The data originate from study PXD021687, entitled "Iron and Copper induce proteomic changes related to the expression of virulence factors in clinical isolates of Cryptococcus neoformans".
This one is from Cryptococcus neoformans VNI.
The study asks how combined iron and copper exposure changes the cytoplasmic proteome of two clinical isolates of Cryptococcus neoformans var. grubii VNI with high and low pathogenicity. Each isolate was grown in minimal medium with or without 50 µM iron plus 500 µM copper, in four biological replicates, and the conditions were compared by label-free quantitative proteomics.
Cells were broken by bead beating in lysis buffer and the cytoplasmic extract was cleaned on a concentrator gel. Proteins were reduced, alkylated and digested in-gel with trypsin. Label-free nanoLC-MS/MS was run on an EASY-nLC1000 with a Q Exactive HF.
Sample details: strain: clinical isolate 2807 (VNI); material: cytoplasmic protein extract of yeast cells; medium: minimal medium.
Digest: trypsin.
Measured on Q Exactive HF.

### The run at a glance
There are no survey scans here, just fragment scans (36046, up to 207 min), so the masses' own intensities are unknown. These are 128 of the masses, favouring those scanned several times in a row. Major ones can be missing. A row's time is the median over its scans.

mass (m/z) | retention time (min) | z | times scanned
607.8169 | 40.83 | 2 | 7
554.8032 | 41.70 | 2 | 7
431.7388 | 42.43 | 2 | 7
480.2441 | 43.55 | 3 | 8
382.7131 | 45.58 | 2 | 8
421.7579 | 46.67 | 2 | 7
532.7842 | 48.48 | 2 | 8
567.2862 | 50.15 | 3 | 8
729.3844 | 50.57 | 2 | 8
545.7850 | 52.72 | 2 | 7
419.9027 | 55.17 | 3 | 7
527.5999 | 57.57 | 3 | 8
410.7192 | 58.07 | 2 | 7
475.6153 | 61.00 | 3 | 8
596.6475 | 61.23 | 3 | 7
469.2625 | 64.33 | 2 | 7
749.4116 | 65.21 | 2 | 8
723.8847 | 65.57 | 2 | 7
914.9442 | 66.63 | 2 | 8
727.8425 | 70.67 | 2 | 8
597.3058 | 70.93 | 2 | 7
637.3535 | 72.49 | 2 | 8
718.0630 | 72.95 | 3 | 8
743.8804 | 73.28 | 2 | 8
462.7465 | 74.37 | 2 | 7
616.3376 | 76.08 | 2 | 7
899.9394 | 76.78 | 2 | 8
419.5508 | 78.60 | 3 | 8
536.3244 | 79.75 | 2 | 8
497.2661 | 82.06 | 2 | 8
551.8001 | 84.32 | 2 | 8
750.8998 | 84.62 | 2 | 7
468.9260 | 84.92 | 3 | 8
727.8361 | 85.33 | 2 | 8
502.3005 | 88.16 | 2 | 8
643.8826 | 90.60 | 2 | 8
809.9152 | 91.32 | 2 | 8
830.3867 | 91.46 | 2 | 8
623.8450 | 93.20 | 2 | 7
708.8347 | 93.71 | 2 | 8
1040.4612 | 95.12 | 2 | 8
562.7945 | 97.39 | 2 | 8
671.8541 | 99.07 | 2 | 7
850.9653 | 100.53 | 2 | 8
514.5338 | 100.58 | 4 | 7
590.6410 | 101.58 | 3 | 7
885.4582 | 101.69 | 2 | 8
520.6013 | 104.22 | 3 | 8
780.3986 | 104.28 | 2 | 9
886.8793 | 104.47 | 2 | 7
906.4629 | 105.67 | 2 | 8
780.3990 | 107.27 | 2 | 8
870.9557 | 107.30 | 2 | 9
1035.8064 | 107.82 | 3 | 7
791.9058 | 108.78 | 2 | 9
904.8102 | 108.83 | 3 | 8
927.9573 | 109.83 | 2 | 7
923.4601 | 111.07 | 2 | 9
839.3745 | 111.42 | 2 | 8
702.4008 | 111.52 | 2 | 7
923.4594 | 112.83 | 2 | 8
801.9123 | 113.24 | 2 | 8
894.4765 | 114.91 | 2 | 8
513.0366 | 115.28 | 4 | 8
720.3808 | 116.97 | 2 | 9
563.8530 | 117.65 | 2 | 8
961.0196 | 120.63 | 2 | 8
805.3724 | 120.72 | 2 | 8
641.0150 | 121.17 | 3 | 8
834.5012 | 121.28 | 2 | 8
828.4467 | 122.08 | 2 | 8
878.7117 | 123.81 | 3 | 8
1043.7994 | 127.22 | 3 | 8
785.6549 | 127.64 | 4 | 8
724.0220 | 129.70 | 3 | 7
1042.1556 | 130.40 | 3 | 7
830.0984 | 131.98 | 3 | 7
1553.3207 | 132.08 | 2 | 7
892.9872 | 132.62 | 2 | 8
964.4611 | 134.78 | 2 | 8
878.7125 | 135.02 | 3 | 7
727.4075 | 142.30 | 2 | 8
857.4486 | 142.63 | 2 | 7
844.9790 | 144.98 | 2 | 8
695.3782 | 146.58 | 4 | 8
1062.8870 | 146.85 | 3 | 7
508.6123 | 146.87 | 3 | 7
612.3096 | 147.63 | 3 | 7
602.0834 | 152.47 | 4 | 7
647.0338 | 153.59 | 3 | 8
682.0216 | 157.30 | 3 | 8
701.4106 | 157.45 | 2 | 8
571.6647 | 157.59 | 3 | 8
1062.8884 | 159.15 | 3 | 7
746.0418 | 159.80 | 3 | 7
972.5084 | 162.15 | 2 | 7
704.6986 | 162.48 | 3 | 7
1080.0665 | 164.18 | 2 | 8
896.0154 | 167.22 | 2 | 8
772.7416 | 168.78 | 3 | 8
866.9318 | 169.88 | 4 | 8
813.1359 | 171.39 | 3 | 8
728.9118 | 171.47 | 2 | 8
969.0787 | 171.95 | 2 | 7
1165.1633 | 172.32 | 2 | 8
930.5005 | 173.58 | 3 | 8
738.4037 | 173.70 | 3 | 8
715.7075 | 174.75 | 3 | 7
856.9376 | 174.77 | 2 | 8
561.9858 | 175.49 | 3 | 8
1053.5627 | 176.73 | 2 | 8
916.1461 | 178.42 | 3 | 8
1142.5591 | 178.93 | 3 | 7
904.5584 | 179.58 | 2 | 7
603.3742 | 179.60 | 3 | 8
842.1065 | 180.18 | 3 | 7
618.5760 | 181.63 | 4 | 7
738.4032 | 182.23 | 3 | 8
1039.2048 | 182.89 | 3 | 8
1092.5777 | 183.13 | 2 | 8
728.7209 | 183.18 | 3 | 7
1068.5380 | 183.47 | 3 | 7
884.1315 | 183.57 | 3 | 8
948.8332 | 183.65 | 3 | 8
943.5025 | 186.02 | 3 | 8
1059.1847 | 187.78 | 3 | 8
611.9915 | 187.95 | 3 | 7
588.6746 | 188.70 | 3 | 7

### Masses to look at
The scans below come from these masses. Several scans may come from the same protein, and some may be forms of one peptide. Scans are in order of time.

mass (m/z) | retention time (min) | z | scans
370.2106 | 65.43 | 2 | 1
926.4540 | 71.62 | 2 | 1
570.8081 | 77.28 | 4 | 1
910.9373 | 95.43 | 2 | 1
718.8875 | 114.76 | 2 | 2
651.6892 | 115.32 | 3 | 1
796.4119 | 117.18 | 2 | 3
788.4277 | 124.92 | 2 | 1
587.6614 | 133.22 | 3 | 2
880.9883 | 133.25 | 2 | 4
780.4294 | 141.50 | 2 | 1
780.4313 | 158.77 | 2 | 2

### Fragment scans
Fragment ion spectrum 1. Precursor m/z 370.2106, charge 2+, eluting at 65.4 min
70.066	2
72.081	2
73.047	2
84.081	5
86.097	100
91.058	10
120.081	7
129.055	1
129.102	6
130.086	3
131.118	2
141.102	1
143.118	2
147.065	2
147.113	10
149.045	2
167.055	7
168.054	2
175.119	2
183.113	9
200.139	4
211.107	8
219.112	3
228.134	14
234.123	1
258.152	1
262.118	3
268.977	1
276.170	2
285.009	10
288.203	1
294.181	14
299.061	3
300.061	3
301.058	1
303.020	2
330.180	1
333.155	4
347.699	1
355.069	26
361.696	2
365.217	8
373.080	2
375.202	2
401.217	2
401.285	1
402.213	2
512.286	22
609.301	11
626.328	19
Peptide call: GVAAFFK
Confidence in the match: 70%
Could also be: other 30%
Annotated peaks: y(1) +K = 147.113; y(2) +F = 294.181; y(4) +AF = 512.286; b(3) +GVA = 228.134; y(1)-NH3 = 130.086; y(2)-H2O = 276.170; a(2) = 129.102; a(3) = 200.139; parent-NH3 2+ = 361.696; immonium V = 72.081; immonium K-NH3 = 84.081; immonium F = 120.081

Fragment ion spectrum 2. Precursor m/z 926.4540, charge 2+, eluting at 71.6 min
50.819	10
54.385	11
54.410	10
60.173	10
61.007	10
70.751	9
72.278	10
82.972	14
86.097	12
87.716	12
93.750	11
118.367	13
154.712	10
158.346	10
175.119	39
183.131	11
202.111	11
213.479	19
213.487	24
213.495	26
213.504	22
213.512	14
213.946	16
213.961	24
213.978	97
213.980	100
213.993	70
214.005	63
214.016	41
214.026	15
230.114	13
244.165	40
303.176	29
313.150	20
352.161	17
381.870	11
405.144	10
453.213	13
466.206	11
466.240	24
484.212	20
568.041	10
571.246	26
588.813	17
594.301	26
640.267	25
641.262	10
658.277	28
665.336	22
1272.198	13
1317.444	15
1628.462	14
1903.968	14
Peptide call: GATTGGGSSPPGFLAQYQR
Confidence in the match: 90%
Could also be: none in contention
Annotated peaks: y(1) +R = 175.119; y(2) +Q = 303.176; y(3) +Y = 466.240; y(4) +Q = 594.301; y(5) +A = 665.336; y(10) 2+ = 588.813; b(3) +GAT = 230.114; b(4)-H2O = 313.150; b(7)-H2O = 484.212; b(8)-H2O = 571.246; b(9)-H2O = 658.277; immonium L/I = 86.097

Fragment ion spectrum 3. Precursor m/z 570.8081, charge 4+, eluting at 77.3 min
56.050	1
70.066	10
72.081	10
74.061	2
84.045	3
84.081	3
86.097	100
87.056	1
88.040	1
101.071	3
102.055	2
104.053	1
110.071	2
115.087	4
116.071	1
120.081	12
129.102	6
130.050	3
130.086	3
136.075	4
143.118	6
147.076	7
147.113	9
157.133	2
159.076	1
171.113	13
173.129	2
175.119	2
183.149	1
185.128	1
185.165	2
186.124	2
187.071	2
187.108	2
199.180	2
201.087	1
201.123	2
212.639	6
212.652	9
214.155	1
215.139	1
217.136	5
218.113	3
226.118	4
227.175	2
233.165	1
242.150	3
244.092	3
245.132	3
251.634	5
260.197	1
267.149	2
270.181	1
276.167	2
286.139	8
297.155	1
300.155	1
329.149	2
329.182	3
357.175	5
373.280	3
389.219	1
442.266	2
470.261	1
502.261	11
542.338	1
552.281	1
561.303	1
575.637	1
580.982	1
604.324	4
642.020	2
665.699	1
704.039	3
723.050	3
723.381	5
Peptide call: LGDALAARPDLC[Carbamidomethyl]ATGRPGDLLK
Confidence in the match: 90%
Could also be: none in contention
Annotated peaks: y(1) +K = 147.113; y(1) 2+ = 74.061; y(2) +L = 260.197; y(3) +L = 373.280; y(17) 3+ = 604.324; y(18) 3+ +L = 642.020; y(19) 3+ +A = 665.699; y(20) 3+ +D = 704.039; y(21) 3+ +G = 723.050; b(2) +LG = 171.113; b(3) +D = 286.139; b(4) +A = 357.175; b(5) +L = 470.261; y(1)-H2O = 129.102; y(1)-NH3 = 130.086; a(2) = 143.118; a(4) = 329.182; a(5) = 442.266; internal AL-CO = 157.133; internal TG = 159.076; internal AL = 185.128; internal DA = 187.071; internal LL-CO = 199.180; internal LL = 227.175; internal GDA = 244.092; internal DAL = 300.155; immonium P = 70.066; immonium K-NH3 = 84.081; immonium L/I = 86.097; immonium D = 88.040; y(21) 3+ isotope = 723.381

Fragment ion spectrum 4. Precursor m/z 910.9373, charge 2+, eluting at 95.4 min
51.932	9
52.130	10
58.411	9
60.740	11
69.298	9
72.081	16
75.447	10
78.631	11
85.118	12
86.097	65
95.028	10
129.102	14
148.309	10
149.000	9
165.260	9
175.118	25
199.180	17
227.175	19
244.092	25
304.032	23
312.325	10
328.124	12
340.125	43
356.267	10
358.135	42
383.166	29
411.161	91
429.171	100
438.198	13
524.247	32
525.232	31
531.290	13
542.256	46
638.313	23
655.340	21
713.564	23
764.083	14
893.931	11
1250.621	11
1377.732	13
Peptide call: ENNAIIIDEYDQLDR
Confidence in the match: 99%
Could also be: none in contention
Annotated peaks: y(1) +R = 175.118; y(4) +QLD = 531.290; b(2) +EN = 244.092; b(3) +N = 358.135; b(4) +A = 429.171; b(5) +I = 542.256; b(6) +I = 655.340; b(3)-H2O = 340.125; b(4)-H2O = 411.161; b(5)-H2O = 524.247; b(5)-NH3 = 525.232; b(6)-NH3 = 638.313; internal II-CO = 199.180; internal II = 227.175; immonium L/I = 86.097

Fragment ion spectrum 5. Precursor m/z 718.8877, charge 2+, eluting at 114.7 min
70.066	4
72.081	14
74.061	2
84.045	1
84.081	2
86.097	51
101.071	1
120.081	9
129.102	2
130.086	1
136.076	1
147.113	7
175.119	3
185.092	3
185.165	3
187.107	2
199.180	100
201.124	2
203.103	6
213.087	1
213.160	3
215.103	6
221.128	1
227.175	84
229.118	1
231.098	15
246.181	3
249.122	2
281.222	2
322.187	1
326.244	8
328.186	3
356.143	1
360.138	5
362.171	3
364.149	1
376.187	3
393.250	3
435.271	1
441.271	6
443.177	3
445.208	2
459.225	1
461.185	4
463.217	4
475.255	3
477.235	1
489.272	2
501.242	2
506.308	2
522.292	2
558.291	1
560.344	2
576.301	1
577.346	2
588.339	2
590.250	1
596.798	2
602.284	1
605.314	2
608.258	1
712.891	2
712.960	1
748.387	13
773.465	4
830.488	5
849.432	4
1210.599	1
Peptide call: LIVDFTPEEFVK
Confidence in the match: 99%
Could also be: none in contention
Annotated peaks: y(1) +K = 147.113; y(2) +V = 246.181; y(3) +F = 393.250; y(4) +E = 522.292; y(6) +PE = 748.387; y(7) +T = 849.432; y(10) +VDF = 1210.599; b(2) +LI = 227.175; b(3) +V = 326.244; b(4) +D = 441.271; b(5) +F = 588.339; y(1)-H2O = 129.102; y(1)-NH3 = 130.086; y(10)-H2O 2+ = 596.798; a(2) = 199.180; a(5) = 560.344; internal IV-CO = 185.165; internal VD-CO = 187.107; internal IV = 213.160; internal VD = 215.103; internal FT-CO = 221.128; internal FT = 249.122; internal IVD = 328.186; internal PEE = 356.143; internal VDF = 362.171; internal DFT = 364.149; internal EFV = 376.187; internal VDFT = 463.217; internal IVDF = 475.255; internal PEEFV = 602.284; immonium P = 70.066; immonium V = 72.081; immonium T = 74.061; immonium E-H2O = 84.045; immonium K-NH3 = 84.081; immonium L/I = 86.097; immonium F = 120.081

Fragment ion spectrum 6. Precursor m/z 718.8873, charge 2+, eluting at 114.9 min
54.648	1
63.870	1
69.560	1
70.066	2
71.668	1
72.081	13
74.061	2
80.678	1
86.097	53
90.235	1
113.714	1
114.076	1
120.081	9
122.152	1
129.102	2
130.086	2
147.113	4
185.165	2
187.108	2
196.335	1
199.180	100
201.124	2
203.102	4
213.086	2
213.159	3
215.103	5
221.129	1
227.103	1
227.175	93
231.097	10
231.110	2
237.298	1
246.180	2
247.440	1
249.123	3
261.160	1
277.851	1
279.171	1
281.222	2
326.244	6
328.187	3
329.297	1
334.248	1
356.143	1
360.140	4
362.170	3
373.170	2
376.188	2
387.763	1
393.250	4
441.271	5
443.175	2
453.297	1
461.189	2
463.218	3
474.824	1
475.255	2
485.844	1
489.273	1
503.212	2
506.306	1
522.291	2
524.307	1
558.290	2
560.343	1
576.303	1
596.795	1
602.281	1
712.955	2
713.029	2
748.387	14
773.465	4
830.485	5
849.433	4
Same precursor as scan 5 and at about the same time. Shared peaks include that scan's b(3), b(4), y(1), y(2), y(3), y(4), y(6) and y(7).
Peptide call: LIVDFTPEEFVK
Confidence in the match: 99%
Could also be: none in contention
Annotated peaks: y(1) +K = 147.113; y(2) +V = 246.180; y(3) +F = 393.250; y(4) +E = 522.291; y(6) +PE = 748.387; y(7) +T = 849.433; b(2) +LI = 227.175; b(3) +V = 326.244; b(4) +D = 441.271; y(1)-H2O = 129.102; y(1)-NH3 = 130.086; y(10)-H2O 2+ = 596.795; a(2) = 199.180; internal IV-CO = 185.165; internal VD-CO = 187.108; internal IV = 213.159; internal VD = 215.103; internal FT-CO = 221.129; internal PE = 227.103; internal FT-H2O = 231.110; internal FT = 249.123; internal IVD = 328.187; internal PEE = 356.143; internal VDF = 362.170; internal EFV = 376.188; internal VDFT = 463.218; internal IVDF = 475.255; internal PEEF = 503.212; internal PEEFV = 602.281; immonium P = 70.066; immonium V = 72.081; immonium T = 74.061; immonium L/I = 86.097; immonium F = 120.081

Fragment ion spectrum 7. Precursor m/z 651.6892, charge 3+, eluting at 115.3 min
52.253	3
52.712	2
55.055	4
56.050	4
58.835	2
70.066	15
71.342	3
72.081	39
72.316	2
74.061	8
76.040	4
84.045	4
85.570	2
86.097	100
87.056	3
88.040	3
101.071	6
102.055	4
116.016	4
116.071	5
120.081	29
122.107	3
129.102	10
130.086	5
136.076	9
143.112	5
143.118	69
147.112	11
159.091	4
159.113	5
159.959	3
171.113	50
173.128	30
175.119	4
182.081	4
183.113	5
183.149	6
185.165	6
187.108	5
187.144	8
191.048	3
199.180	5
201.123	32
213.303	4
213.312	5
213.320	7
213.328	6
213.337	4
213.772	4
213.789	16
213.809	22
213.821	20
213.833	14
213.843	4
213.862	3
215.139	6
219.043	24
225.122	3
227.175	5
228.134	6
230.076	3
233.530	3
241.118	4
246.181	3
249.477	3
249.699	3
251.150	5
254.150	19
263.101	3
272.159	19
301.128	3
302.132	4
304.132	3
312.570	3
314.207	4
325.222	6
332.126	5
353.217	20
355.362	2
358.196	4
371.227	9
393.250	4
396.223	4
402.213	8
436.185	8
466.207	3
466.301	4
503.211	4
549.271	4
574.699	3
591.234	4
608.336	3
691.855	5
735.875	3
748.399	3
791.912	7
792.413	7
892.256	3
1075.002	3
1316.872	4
Peptide call: AVTVISLDQIHNLLC[Carbamidomethyl]EK
Confidence in the match: 90%
Could also be: none in contention
Annotated peaks: y(1) +K = 147.112; y(1) 2+ = 74.061; y(3) +C[Carbamidomethyl]E = 436.185; y(4) +L = 549.271; y(11) 2+ = 691.855; y(13) 2+ +IS = 791.912; b(2) +AV = 171.113; b(3) +T = 272.159; b(4) +V = 371.227; y(1)-H2O = 129.102; y(1)-NH3 = 130.086; b(3)-H2O = 254.150; b(4)-H2O = 353.217; b(5)-H2O = 466.301; a(2) = 143.118; internal VT-CO = 173.128; internal VT-H2O = 183.113; internal LL-CO = 199.180; internal VT = 201.123; internal LL = 227.175; internal NL = 228.134; internal IH = 251.150; internal TVI = 314.207; immonium V = 72.081; immonium E-H2O = 84.045; immonium L/I = 86.097; immonium N = 87.056; immonium D = 88.040; immonium Q = 101.071; immonium E = 102.055; y(13) 2+ isotope = 792.413

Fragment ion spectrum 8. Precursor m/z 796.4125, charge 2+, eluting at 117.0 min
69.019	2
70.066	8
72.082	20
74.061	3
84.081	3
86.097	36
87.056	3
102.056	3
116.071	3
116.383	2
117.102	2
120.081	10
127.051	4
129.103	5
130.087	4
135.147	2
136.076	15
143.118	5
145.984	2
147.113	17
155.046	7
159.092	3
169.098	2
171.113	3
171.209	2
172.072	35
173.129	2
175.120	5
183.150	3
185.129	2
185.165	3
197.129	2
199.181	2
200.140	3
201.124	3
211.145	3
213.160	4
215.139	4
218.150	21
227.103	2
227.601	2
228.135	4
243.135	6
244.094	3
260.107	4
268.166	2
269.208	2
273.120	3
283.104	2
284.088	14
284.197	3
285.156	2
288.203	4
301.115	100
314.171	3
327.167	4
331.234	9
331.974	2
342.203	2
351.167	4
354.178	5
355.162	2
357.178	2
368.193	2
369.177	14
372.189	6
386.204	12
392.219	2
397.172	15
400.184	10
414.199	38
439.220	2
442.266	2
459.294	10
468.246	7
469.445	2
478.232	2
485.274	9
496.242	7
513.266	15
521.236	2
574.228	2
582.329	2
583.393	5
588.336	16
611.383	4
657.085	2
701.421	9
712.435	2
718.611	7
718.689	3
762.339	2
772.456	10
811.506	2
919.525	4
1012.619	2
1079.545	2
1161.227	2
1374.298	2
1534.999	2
Peptide call: GNEIVC[Carbamidomethyl]FAIEQIAK
Confidence in the match: 99%
Could also be: none in contention
Annotated peaks: y(1) +K = 147.113; y(2) +A = 218.150; y(3) +I = 331.234; y(4) +Q = 459.294; y(5) +E = 588.336; y(6) +I = 701.421; y(7) +A = 772.456; y(8) +F = 919.525; b(2) +GN = 172.072; b(3) +E = 301.115; b(4) +I = 414.199; b(5) +V = 513.266; y(1)-H2O = 129.103; y(1)-NH3 = 130.087; y(2)-H2O = 200.140; y(2)-NH3 = 201.124; y(4)-NH3 = 442.266; b(2)-NH3 = 155.046; b(3)-H2O = 283.104; b(3)-NH3 = 284.088; b(4)-NH3 = 397.172; b(5)-NH3 = 496.242; a(3) = 273.120; a(4) = 386.204; a(5) = 485.274; internal AI = 185.129; internal IV-CO = 185.165; internal IV = 213.160; internal EI-CO = 215.139; internal EI = 243.135; internal NE = 244.094; internal VC[Carbamidomethyl] = 260.107; internal AIE = 314.171; internal EIV = 342.203; internal NEI = 357.178; immonium V = 72.082; immonium K-NH3 = 84.081; immonium L/I = 86.097; immonium N = 87.056; immonium E = 102.056; immonium F = 120.081
Looks chimeric with: LNGSPISLVEPVVLR (2+), giving y(1) = 175.120; b(2) = 228.135; b(3) = 285.156; y(2) = 288.203; b(4) = 372.189; b(6) = 582.329; y(5) = 583.393; y(6) = 712.435; y(7) = 811.506

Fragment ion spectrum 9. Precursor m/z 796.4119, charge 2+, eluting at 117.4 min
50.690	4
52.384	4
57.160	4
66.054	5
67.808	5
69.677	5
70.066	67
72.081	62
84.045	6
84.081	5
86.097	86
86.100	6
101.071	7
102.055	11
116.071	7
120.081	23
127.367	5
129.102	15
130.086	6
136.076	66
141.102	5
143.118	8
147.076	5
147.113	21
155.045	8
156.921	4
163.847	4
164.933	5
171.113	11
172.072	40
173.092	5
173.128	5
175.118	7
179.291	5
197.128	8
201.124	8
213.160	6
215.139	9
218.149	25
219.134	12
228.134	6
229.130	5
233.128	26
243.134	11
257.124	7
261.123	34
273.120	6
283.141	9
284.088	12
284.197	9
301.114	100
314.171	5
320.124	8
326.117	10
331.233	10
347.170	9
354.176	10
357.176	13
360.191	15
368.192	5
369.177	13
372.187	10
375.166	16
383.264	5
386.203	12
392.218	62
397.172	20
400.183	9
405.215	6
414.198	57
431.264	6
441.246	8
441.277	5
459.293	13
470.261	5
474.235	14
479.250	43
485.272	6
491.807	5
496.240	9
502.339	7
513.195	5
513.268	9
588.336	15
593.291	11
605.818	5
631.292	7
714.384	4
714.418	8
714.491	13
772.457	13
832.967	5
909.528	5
The same precursor as scan 8 and at about the same time. Shared peaks include that scan's b(4), b(5), y(1), y(2), y(3), y(4), y(5) and y(7).
Peptide call: GNEIVC[Carbamidomethyl]FAIEQIAK
Confidence in the match: 99%
Could also be: none in contention
Annotated peaks: y(1) +K = 147.113; y(2) +A = 218.149; y(3) +I = 331.233; y(4) +Q = 459.293; y(5) +E = 588.336; y(7) +AI = 772.457; b(2) +GN = 172.072; b(3) +E = 301.114; b(4) +I = 414.198; b(5) +V = 513.268; y(1)-H2O = 129.102; y(1)-NH3 = 130.086; y(2)-NH3 = 201.124; b(2)-NH3 = 155.045; b(3)-NH3 = 284.088; b(4)-NH3 = 397.172; b(5)-NH3 = 496.240; a(3) = 273.120; a(4) = 386.203; a(5) = 485.272; internal IV = 213.160; internal EI-CO = 215.139; internal EI = 243.134; internal AIE = 314.171; internal NEI = 357.176; immonium V = 72.081; immonium E-H2O = 84.045; immonium K-NH3 = 84.081; immonium L/I = 86.097; immonium Q = 101.071; immonium E = 102.055; immonium F = 120.081

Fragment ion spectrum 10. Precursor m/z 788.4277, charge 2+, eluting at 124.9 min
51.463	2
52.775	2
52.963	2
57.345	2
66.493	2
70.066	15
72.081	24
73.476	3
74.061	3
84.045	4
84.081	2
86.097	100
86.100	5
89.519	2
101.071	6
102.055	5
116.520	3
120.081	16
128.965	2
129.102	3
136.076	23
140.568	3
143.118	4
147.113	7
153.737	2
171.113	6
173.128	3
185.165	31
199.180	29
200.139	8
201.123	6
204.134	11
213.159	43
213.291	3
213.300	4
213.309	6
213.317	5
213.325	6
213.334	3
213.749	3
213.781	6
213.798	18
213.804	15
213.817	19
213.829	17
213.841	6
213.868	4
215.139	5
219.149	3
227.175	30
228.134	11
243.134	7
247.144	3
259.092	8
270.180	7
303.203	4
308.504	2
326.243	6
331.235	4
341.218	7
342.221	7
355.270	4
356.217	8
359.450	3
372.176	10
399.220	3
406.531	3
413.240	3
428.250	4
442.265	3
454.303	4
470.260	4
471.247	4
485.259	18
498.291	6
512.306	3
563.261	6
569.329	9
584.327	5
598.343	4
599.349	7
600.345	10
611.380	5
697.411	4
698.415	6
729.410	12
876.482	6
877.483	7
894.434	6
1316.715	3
Peptide call: IVGLDLAPIFADM[Oxidation]GK
Confidence in the match: 99%
Could also be: none in contention
Annotated peaks: y(1) +K = 147.113; y(2) +G = 204.134; y(8) = 894.434; b(2) +IV = 213.159; b(3) +G = 270.180; b(5) +LD = 498.291; b(6) +L = 611.380; y(1)-H2O = 129.102; a(2) = 185.165; internal LDLA = 413.240; immonium P = 70.066; immonium V = 72.081; immonium K-NH3 = 84.081; immonium L/I = 86.097; immonium F = 120.081
Looks chimeric with: ILEELVFPSEIVGK (2+), giving b(2) = 227.175; y(3) = 303.203; b(3) = 356.217; b(4) = 485.259; b(5) = 598.343; b(6) = 697.411; y(7) = 729.410; y(8) = 876.482

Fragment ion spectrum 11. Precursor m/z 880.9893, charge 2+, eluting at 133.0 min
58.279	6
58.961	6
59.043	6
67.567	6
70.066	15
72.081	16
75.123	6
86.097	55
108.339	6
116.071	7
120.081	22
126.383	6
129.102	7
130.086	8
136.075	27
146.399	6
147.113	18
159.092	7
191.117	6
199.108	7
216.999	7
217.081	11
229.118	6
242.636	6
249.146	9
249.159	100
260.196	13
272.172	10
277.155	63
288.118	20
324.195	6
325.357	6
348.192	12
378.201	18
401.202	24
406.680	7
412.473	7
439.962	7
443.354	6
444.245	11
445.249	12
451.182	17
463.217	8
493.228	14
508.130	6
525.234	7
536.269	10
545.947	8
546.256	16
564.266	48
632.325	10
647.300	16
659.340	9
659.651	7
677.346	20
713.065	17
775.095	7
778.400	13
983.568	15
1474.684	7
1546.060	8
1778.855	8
Peptide call: YITDALTPAEALEILK
Confidence in the match: 99%
Could also be: none in contention
Annotated peaks: y(1) +K = 147.113; y(2) +L = 260.196; y(9) = 983.568; b(2) +YI = 277.155; b(3) +T = 378.201; b(4) +D = 493.228; b(5) +A = 564.266; b(6) +L = 677.346; b(7) +T = 778.400; y(1)-H2O = 129.102; y(1)-NH3 = 130.086; b(5)-H2O = 546.256; b(6)-H2O = 659.340; a(2) = 249.159; a(5) = 536.269; internal TP = 199.108; internal TD = 217.081; internal TDA = 288.118; internal ITDA = 401.202; immonium P = 70.066; immonium L/I = 86.097; immonium Y = 136.075

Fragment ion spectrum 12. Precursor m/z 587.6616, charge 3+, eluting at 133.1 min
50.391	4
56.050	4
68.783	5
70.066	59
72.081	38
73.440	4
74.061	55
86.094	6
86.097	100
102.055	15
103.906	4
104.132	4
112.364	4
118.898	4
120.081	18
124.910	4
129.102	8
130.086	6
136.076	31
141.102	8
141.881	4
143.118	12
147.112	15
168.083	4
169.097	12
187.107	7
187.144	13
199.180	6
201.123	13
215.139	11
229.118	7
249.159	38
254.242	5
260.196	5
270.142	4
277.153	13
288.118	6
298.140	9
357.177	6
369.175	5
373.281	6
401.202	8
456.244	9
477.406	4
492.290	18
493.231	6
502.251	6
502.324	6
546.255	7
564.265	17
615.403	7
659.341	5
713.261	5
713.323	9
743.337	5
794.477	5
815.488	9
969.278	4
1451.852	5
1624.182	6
Same neutral mass as scan 11, at another charge and at about the same time. Shared peaks include scan 11's b(2), b(4), b(5), y(1) and y(2).
Peptide call: YITDALTPAEALEILK
Confidence in the match: 99%
Could also be: none in contention
Annotated peaks: y(1) +K = 147.112; y(1) 2+ = 74.061; y(2) +L = 260.196; y(3) +I = 373.281; y(3) 2+ = 187.144; y(4) +E = 502.324; y(5) +L = 615.403; y(7) +EA = 815.488; y(9) 2+ +PA = 492.290; b(2) +YI = 277.153; b(4) +TD = 493.231; b(5) +A = 564.265; y(1)-H2O = 129.102; y(1)-NH3 = 130.086; b(5)-H2O = 546.255; b(6)-H2O = 659.341; a(2) = 249.159; internal PA-CO = 141.102; internal PA = 169.097; internal IT = 215.139; internal TPA = 270.142; internal TDA = 288.118; internal PAE = 298.140; internal PAEA = 369.175; internal ITDA = 401.202; immonium P = 70.066; immonium L/I = 86.097; immonium E = 102.055; immonium Y = 136.076

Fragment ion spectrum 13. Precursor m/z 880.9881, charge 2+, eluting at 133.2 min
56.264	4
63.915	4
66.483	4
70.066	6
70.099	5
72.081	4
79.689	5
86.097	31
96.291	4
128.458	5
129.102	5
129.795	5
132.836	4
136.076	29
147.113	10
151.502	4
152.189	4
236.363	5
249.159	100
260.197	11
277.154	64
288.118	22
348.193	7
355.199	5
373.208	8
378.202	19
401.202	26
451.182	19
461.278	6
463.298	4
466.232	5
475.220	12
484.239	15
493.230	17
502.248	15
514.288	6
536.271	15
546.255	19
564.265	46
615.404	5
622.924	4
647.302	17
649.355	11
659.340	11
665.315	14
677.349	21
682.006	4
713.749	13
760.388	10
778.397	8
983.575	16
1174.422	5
The same neutral mass as scan 12, at another charge and at about the same time. The peaks in common include that scan's b(2), b(4), b(5), y(1), y(2) and y(5).
Peptide call: YITDALTPAEALEILK
Confidence in the match: 99%
Could also be: none in contention
Annotated peaks: y(1) +K = 147.113; y(2) +L = 260.197; y(5) +LEI = 615.404; y(9) = 983.575; b(2) +YI = 277.154; b(3) +T = 378.202; b(4) +D = 493.230; b(5) +A = 564.265; b(6) +L = 677.349; b(7) +T = 778.397; y(1)-H2O = 129.102; b(4)-H2O = 475.220; b(5)-H2O = 546.255; b(6)-H2O = 659.340; b(7)-H2O = 760.388; a(2) = 249.159; a(5) = 536.271; a(6) = 649.355; internal TDA = 288.118; internal ITDA = 401.202; immonium P = 70.066; immonium L/I = 86.097; immonium Y = 136.076

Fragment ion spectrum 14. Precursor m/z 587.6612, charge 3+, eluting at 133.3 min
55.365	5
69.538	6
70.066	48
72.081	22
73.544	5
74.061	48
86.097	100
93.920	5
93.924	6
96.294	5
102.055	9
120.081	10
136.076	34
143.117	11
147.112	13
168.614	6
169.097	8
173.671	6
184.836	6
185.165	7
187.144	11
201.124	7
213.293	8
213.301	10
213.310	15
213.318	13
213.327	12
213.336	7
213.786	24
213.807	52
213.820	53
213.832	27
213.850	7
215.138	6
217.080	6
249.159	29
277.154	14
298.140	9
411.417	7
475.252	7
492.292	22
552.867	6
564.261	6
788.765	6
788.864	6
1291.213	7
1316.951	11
Same neutral mass as scan 13, at another charge and at about the same time. Shared peaks include that scan's b(2), b(5) and y(1).
Peptide call: YITDALTPAEALEILK
Confidence in the match: 90%
Could also be: none in contention
Annotated peaks: y(1) +K = 147.112; y(1) 2+ = 74.061; y(3) 2+ +IL = 187.144; y(9) 2+ = 492.292; b(2) +YI = 277.154; b(5) +TDA = 564.261; a(2) = 249.159; internal PA = 169.097; internal IT = 215.138; internal TD = 217.080; internal PAE = 298.140; immonium P = 70.066; immonium L/I = 86.097; immonium E = 102.055; immonium Y = 136.076

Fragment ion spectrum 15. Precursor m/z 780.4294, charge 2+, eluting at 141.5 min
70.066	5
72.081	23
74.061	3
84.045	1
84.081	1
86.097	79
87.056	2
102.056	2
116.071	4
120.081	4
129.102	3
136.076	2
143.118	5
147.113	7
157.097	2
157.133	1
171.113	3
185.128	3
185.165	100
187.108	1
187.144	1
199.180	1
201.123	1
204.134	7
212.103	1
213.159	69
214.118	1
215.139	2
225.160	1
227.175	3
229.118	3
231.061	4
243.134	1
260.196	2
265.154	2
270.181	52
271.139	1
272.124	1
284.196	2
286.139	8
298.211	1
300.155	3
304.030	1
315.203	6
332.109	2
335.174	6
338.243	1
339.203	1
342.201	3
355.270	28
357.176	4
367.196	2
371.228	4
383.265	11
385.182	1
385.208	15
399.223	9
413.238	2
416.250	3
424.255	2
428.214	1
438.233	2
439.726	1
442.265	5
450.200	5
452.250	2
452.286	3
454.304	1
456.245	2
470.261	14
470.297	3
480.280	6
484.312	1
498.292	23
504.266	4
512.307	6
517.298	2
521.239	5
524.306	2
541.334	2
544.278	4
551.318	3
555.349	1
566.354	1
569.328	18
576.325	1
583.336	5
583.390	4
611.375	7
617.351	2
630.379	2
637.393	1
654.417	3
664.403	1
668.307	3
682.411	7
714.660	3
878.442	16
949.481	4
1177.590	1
Relative to scan 10, this peptide measures about 16.00 Da lighter. The peaks in common include that scan's b(2), b(3), b(5), b(6), y(1) and y(2). Moved by the same mass: scan 10's y(8) to 878.442.
Peptide call: IVGLDLAPIFADMGK
Confidence in the match: 99%
Could also be: none in contention
Annotated peaks: y(1) +K = 147.113; y(2) +G = 204.134; y(3) +M = 335.174; y(4) +D = 450.200; y(5) +A = 521.239; y(6) +F = 668.307; y(8) +PI = 878.442; y(8) 2+ = 439.726; y(9) +A = 949.481; y(11) +DL = 1177.590; b(2) +IV = 213.159; b(3) +G = 270.181; b(4) +L = 383.265; b(5) +D = 498.292; b(6) +L = 611.375; b(7) +A = 682.411; y(1)-H2O = 129.102; y(2)-NH3 = 187.108; b(5)-H2O = 480.280; b(7)-H2O = 664.403; a(2) = 185.165; a(4) = 355.270; a(5) = 470.297; a(7) = 654.417; internal GL-CO = 143.118; internal VG = 157.097; internal LA-CO = 157.133; internal GL = 171.113; internal LA = 185.128; internal LD-CO = 201.123; internal LD = 229.118; internal GLD = 286.139; internal DLA = 300.155; internal LDL = 342.201; internal VGLD = 385.208; internal GLDL = 399.223; internal LDLA = 413.238; internal PIFAD = 544.278; immonium P = 70.066; immonium V = 72.081; immonium K-NH3 = 84.081; immonium L/I = 86.097; immonium F = 120.081

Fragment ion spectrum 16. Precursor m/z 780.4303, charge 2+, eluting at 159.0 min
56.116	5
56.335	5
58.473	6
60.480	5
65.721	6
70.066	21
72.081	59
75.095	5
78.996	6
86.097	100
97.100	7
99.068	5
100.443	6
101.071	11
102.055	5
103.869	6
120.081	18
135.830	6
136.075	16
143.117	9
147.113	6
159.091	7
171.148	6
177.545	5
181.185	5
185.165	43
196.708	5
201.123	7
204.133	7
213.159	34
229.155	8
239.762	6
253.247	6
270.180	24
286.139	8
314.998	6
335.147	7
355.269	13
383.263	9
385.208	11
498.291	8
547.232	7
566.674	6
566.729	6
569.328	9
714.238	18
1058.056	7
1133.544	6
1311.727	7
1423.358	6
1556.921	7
The same precursor as scan 15, but 17 min later. Recurring here: that scan's b(2), b(3), b(4), b(5), y(1) and y(2).
Peptide call: IVGLDLAPIFADMGK
Confidence in the match: 90%
Could also be: none in contention
Annotated peaks: y(1) +K = 147.113; y(2) +G = 204.133; b(2) +IV = 213.159; b(3) +G = 270.180; b(4) +L = 383.263; b(5) +D = 498.291; a(2) = 185.165; a(4) = 355.269; internal GLD = 286.139; internal VGLD = 385.208; immonium P = 70.066; immonium V = 72.081; immonium L/I = 86.097; immonium F = 120.081

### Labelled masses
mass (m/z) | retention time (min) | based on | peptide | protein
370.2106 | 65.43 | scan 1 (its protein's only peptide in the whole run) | GVAAFFK (uncertain) | ATP-dependent DNA helicase CHL1 (J9VJE0), if the peptide is right (rests on one peptide)
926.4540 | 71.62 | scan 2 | GATTGGGSSPPGFLAQYQR | Capsular associated protein (J9VN83)
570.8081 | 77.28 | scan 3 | LGDALAARPDLC[Carbamidomethyl]ATGRPGDLLK | DUF1688-domain-containing protein (J9VTJ0)
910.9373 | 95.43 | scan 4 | ENNAIIIDEYDQLDR | Capsular associated protein (J9VN83)
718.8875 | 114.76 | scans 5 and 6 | LIVDFTPEEFVK | L-fuconate dehydratase (J9VFH5)
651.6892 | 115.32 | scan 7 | AVTVISLDQIHNLLC[Carbamidomethyl]EK | DUF1688-domain-containing protein (J9VTJ0)
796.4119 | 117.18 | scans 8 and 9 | GNEIVC[Carbamidomethyl]FAIEQIAK | L-fuconate dehydratase (J9VFH5)
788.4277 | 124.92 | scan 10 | IVGLDLAPIFADM[Oxidation]GK | L-fuconate dehydratase (J9VFH5)
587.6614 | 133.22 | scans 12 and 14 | YITDALTPAEALEILK | L-fuconate dehydratase (J9VFH5)
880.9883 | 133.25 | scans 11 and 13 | YITDALTPAEALEILK | L-fuconate dehydratase (J9VFH5)
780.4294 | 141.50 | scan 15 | IVGLDLAPIFADMGK | L-fuconate dehydratase (J9VFH5)
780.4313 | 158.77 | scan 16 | IVGLDLAPIFADMGK | L-fuconate dehydratase (J9VFH5)

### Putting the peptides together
- Scans 2 and 4: 2 peptides of Capsular associated protein (CNAG_07554, J9VN83). These scans cover residues 119-133 and 399-417 of its 640 residues.
- Scans 3 and 7: 2 peptides of DUF1688-domain-containing protein (CNAG_01567, J9VTJ0). These scans cover residues 202-223 and 374-390 of its 436 residues.
- Scans 5, 6, 8, 9, 10, 11, 12, 13, 14, 15 and 16: 4 peptides of L-fuconate dehydratase (CNAG_03599, J9VFH5). These scans cover residues 208-221, 223-237, 284-295 and 301-316 of its 621 residues.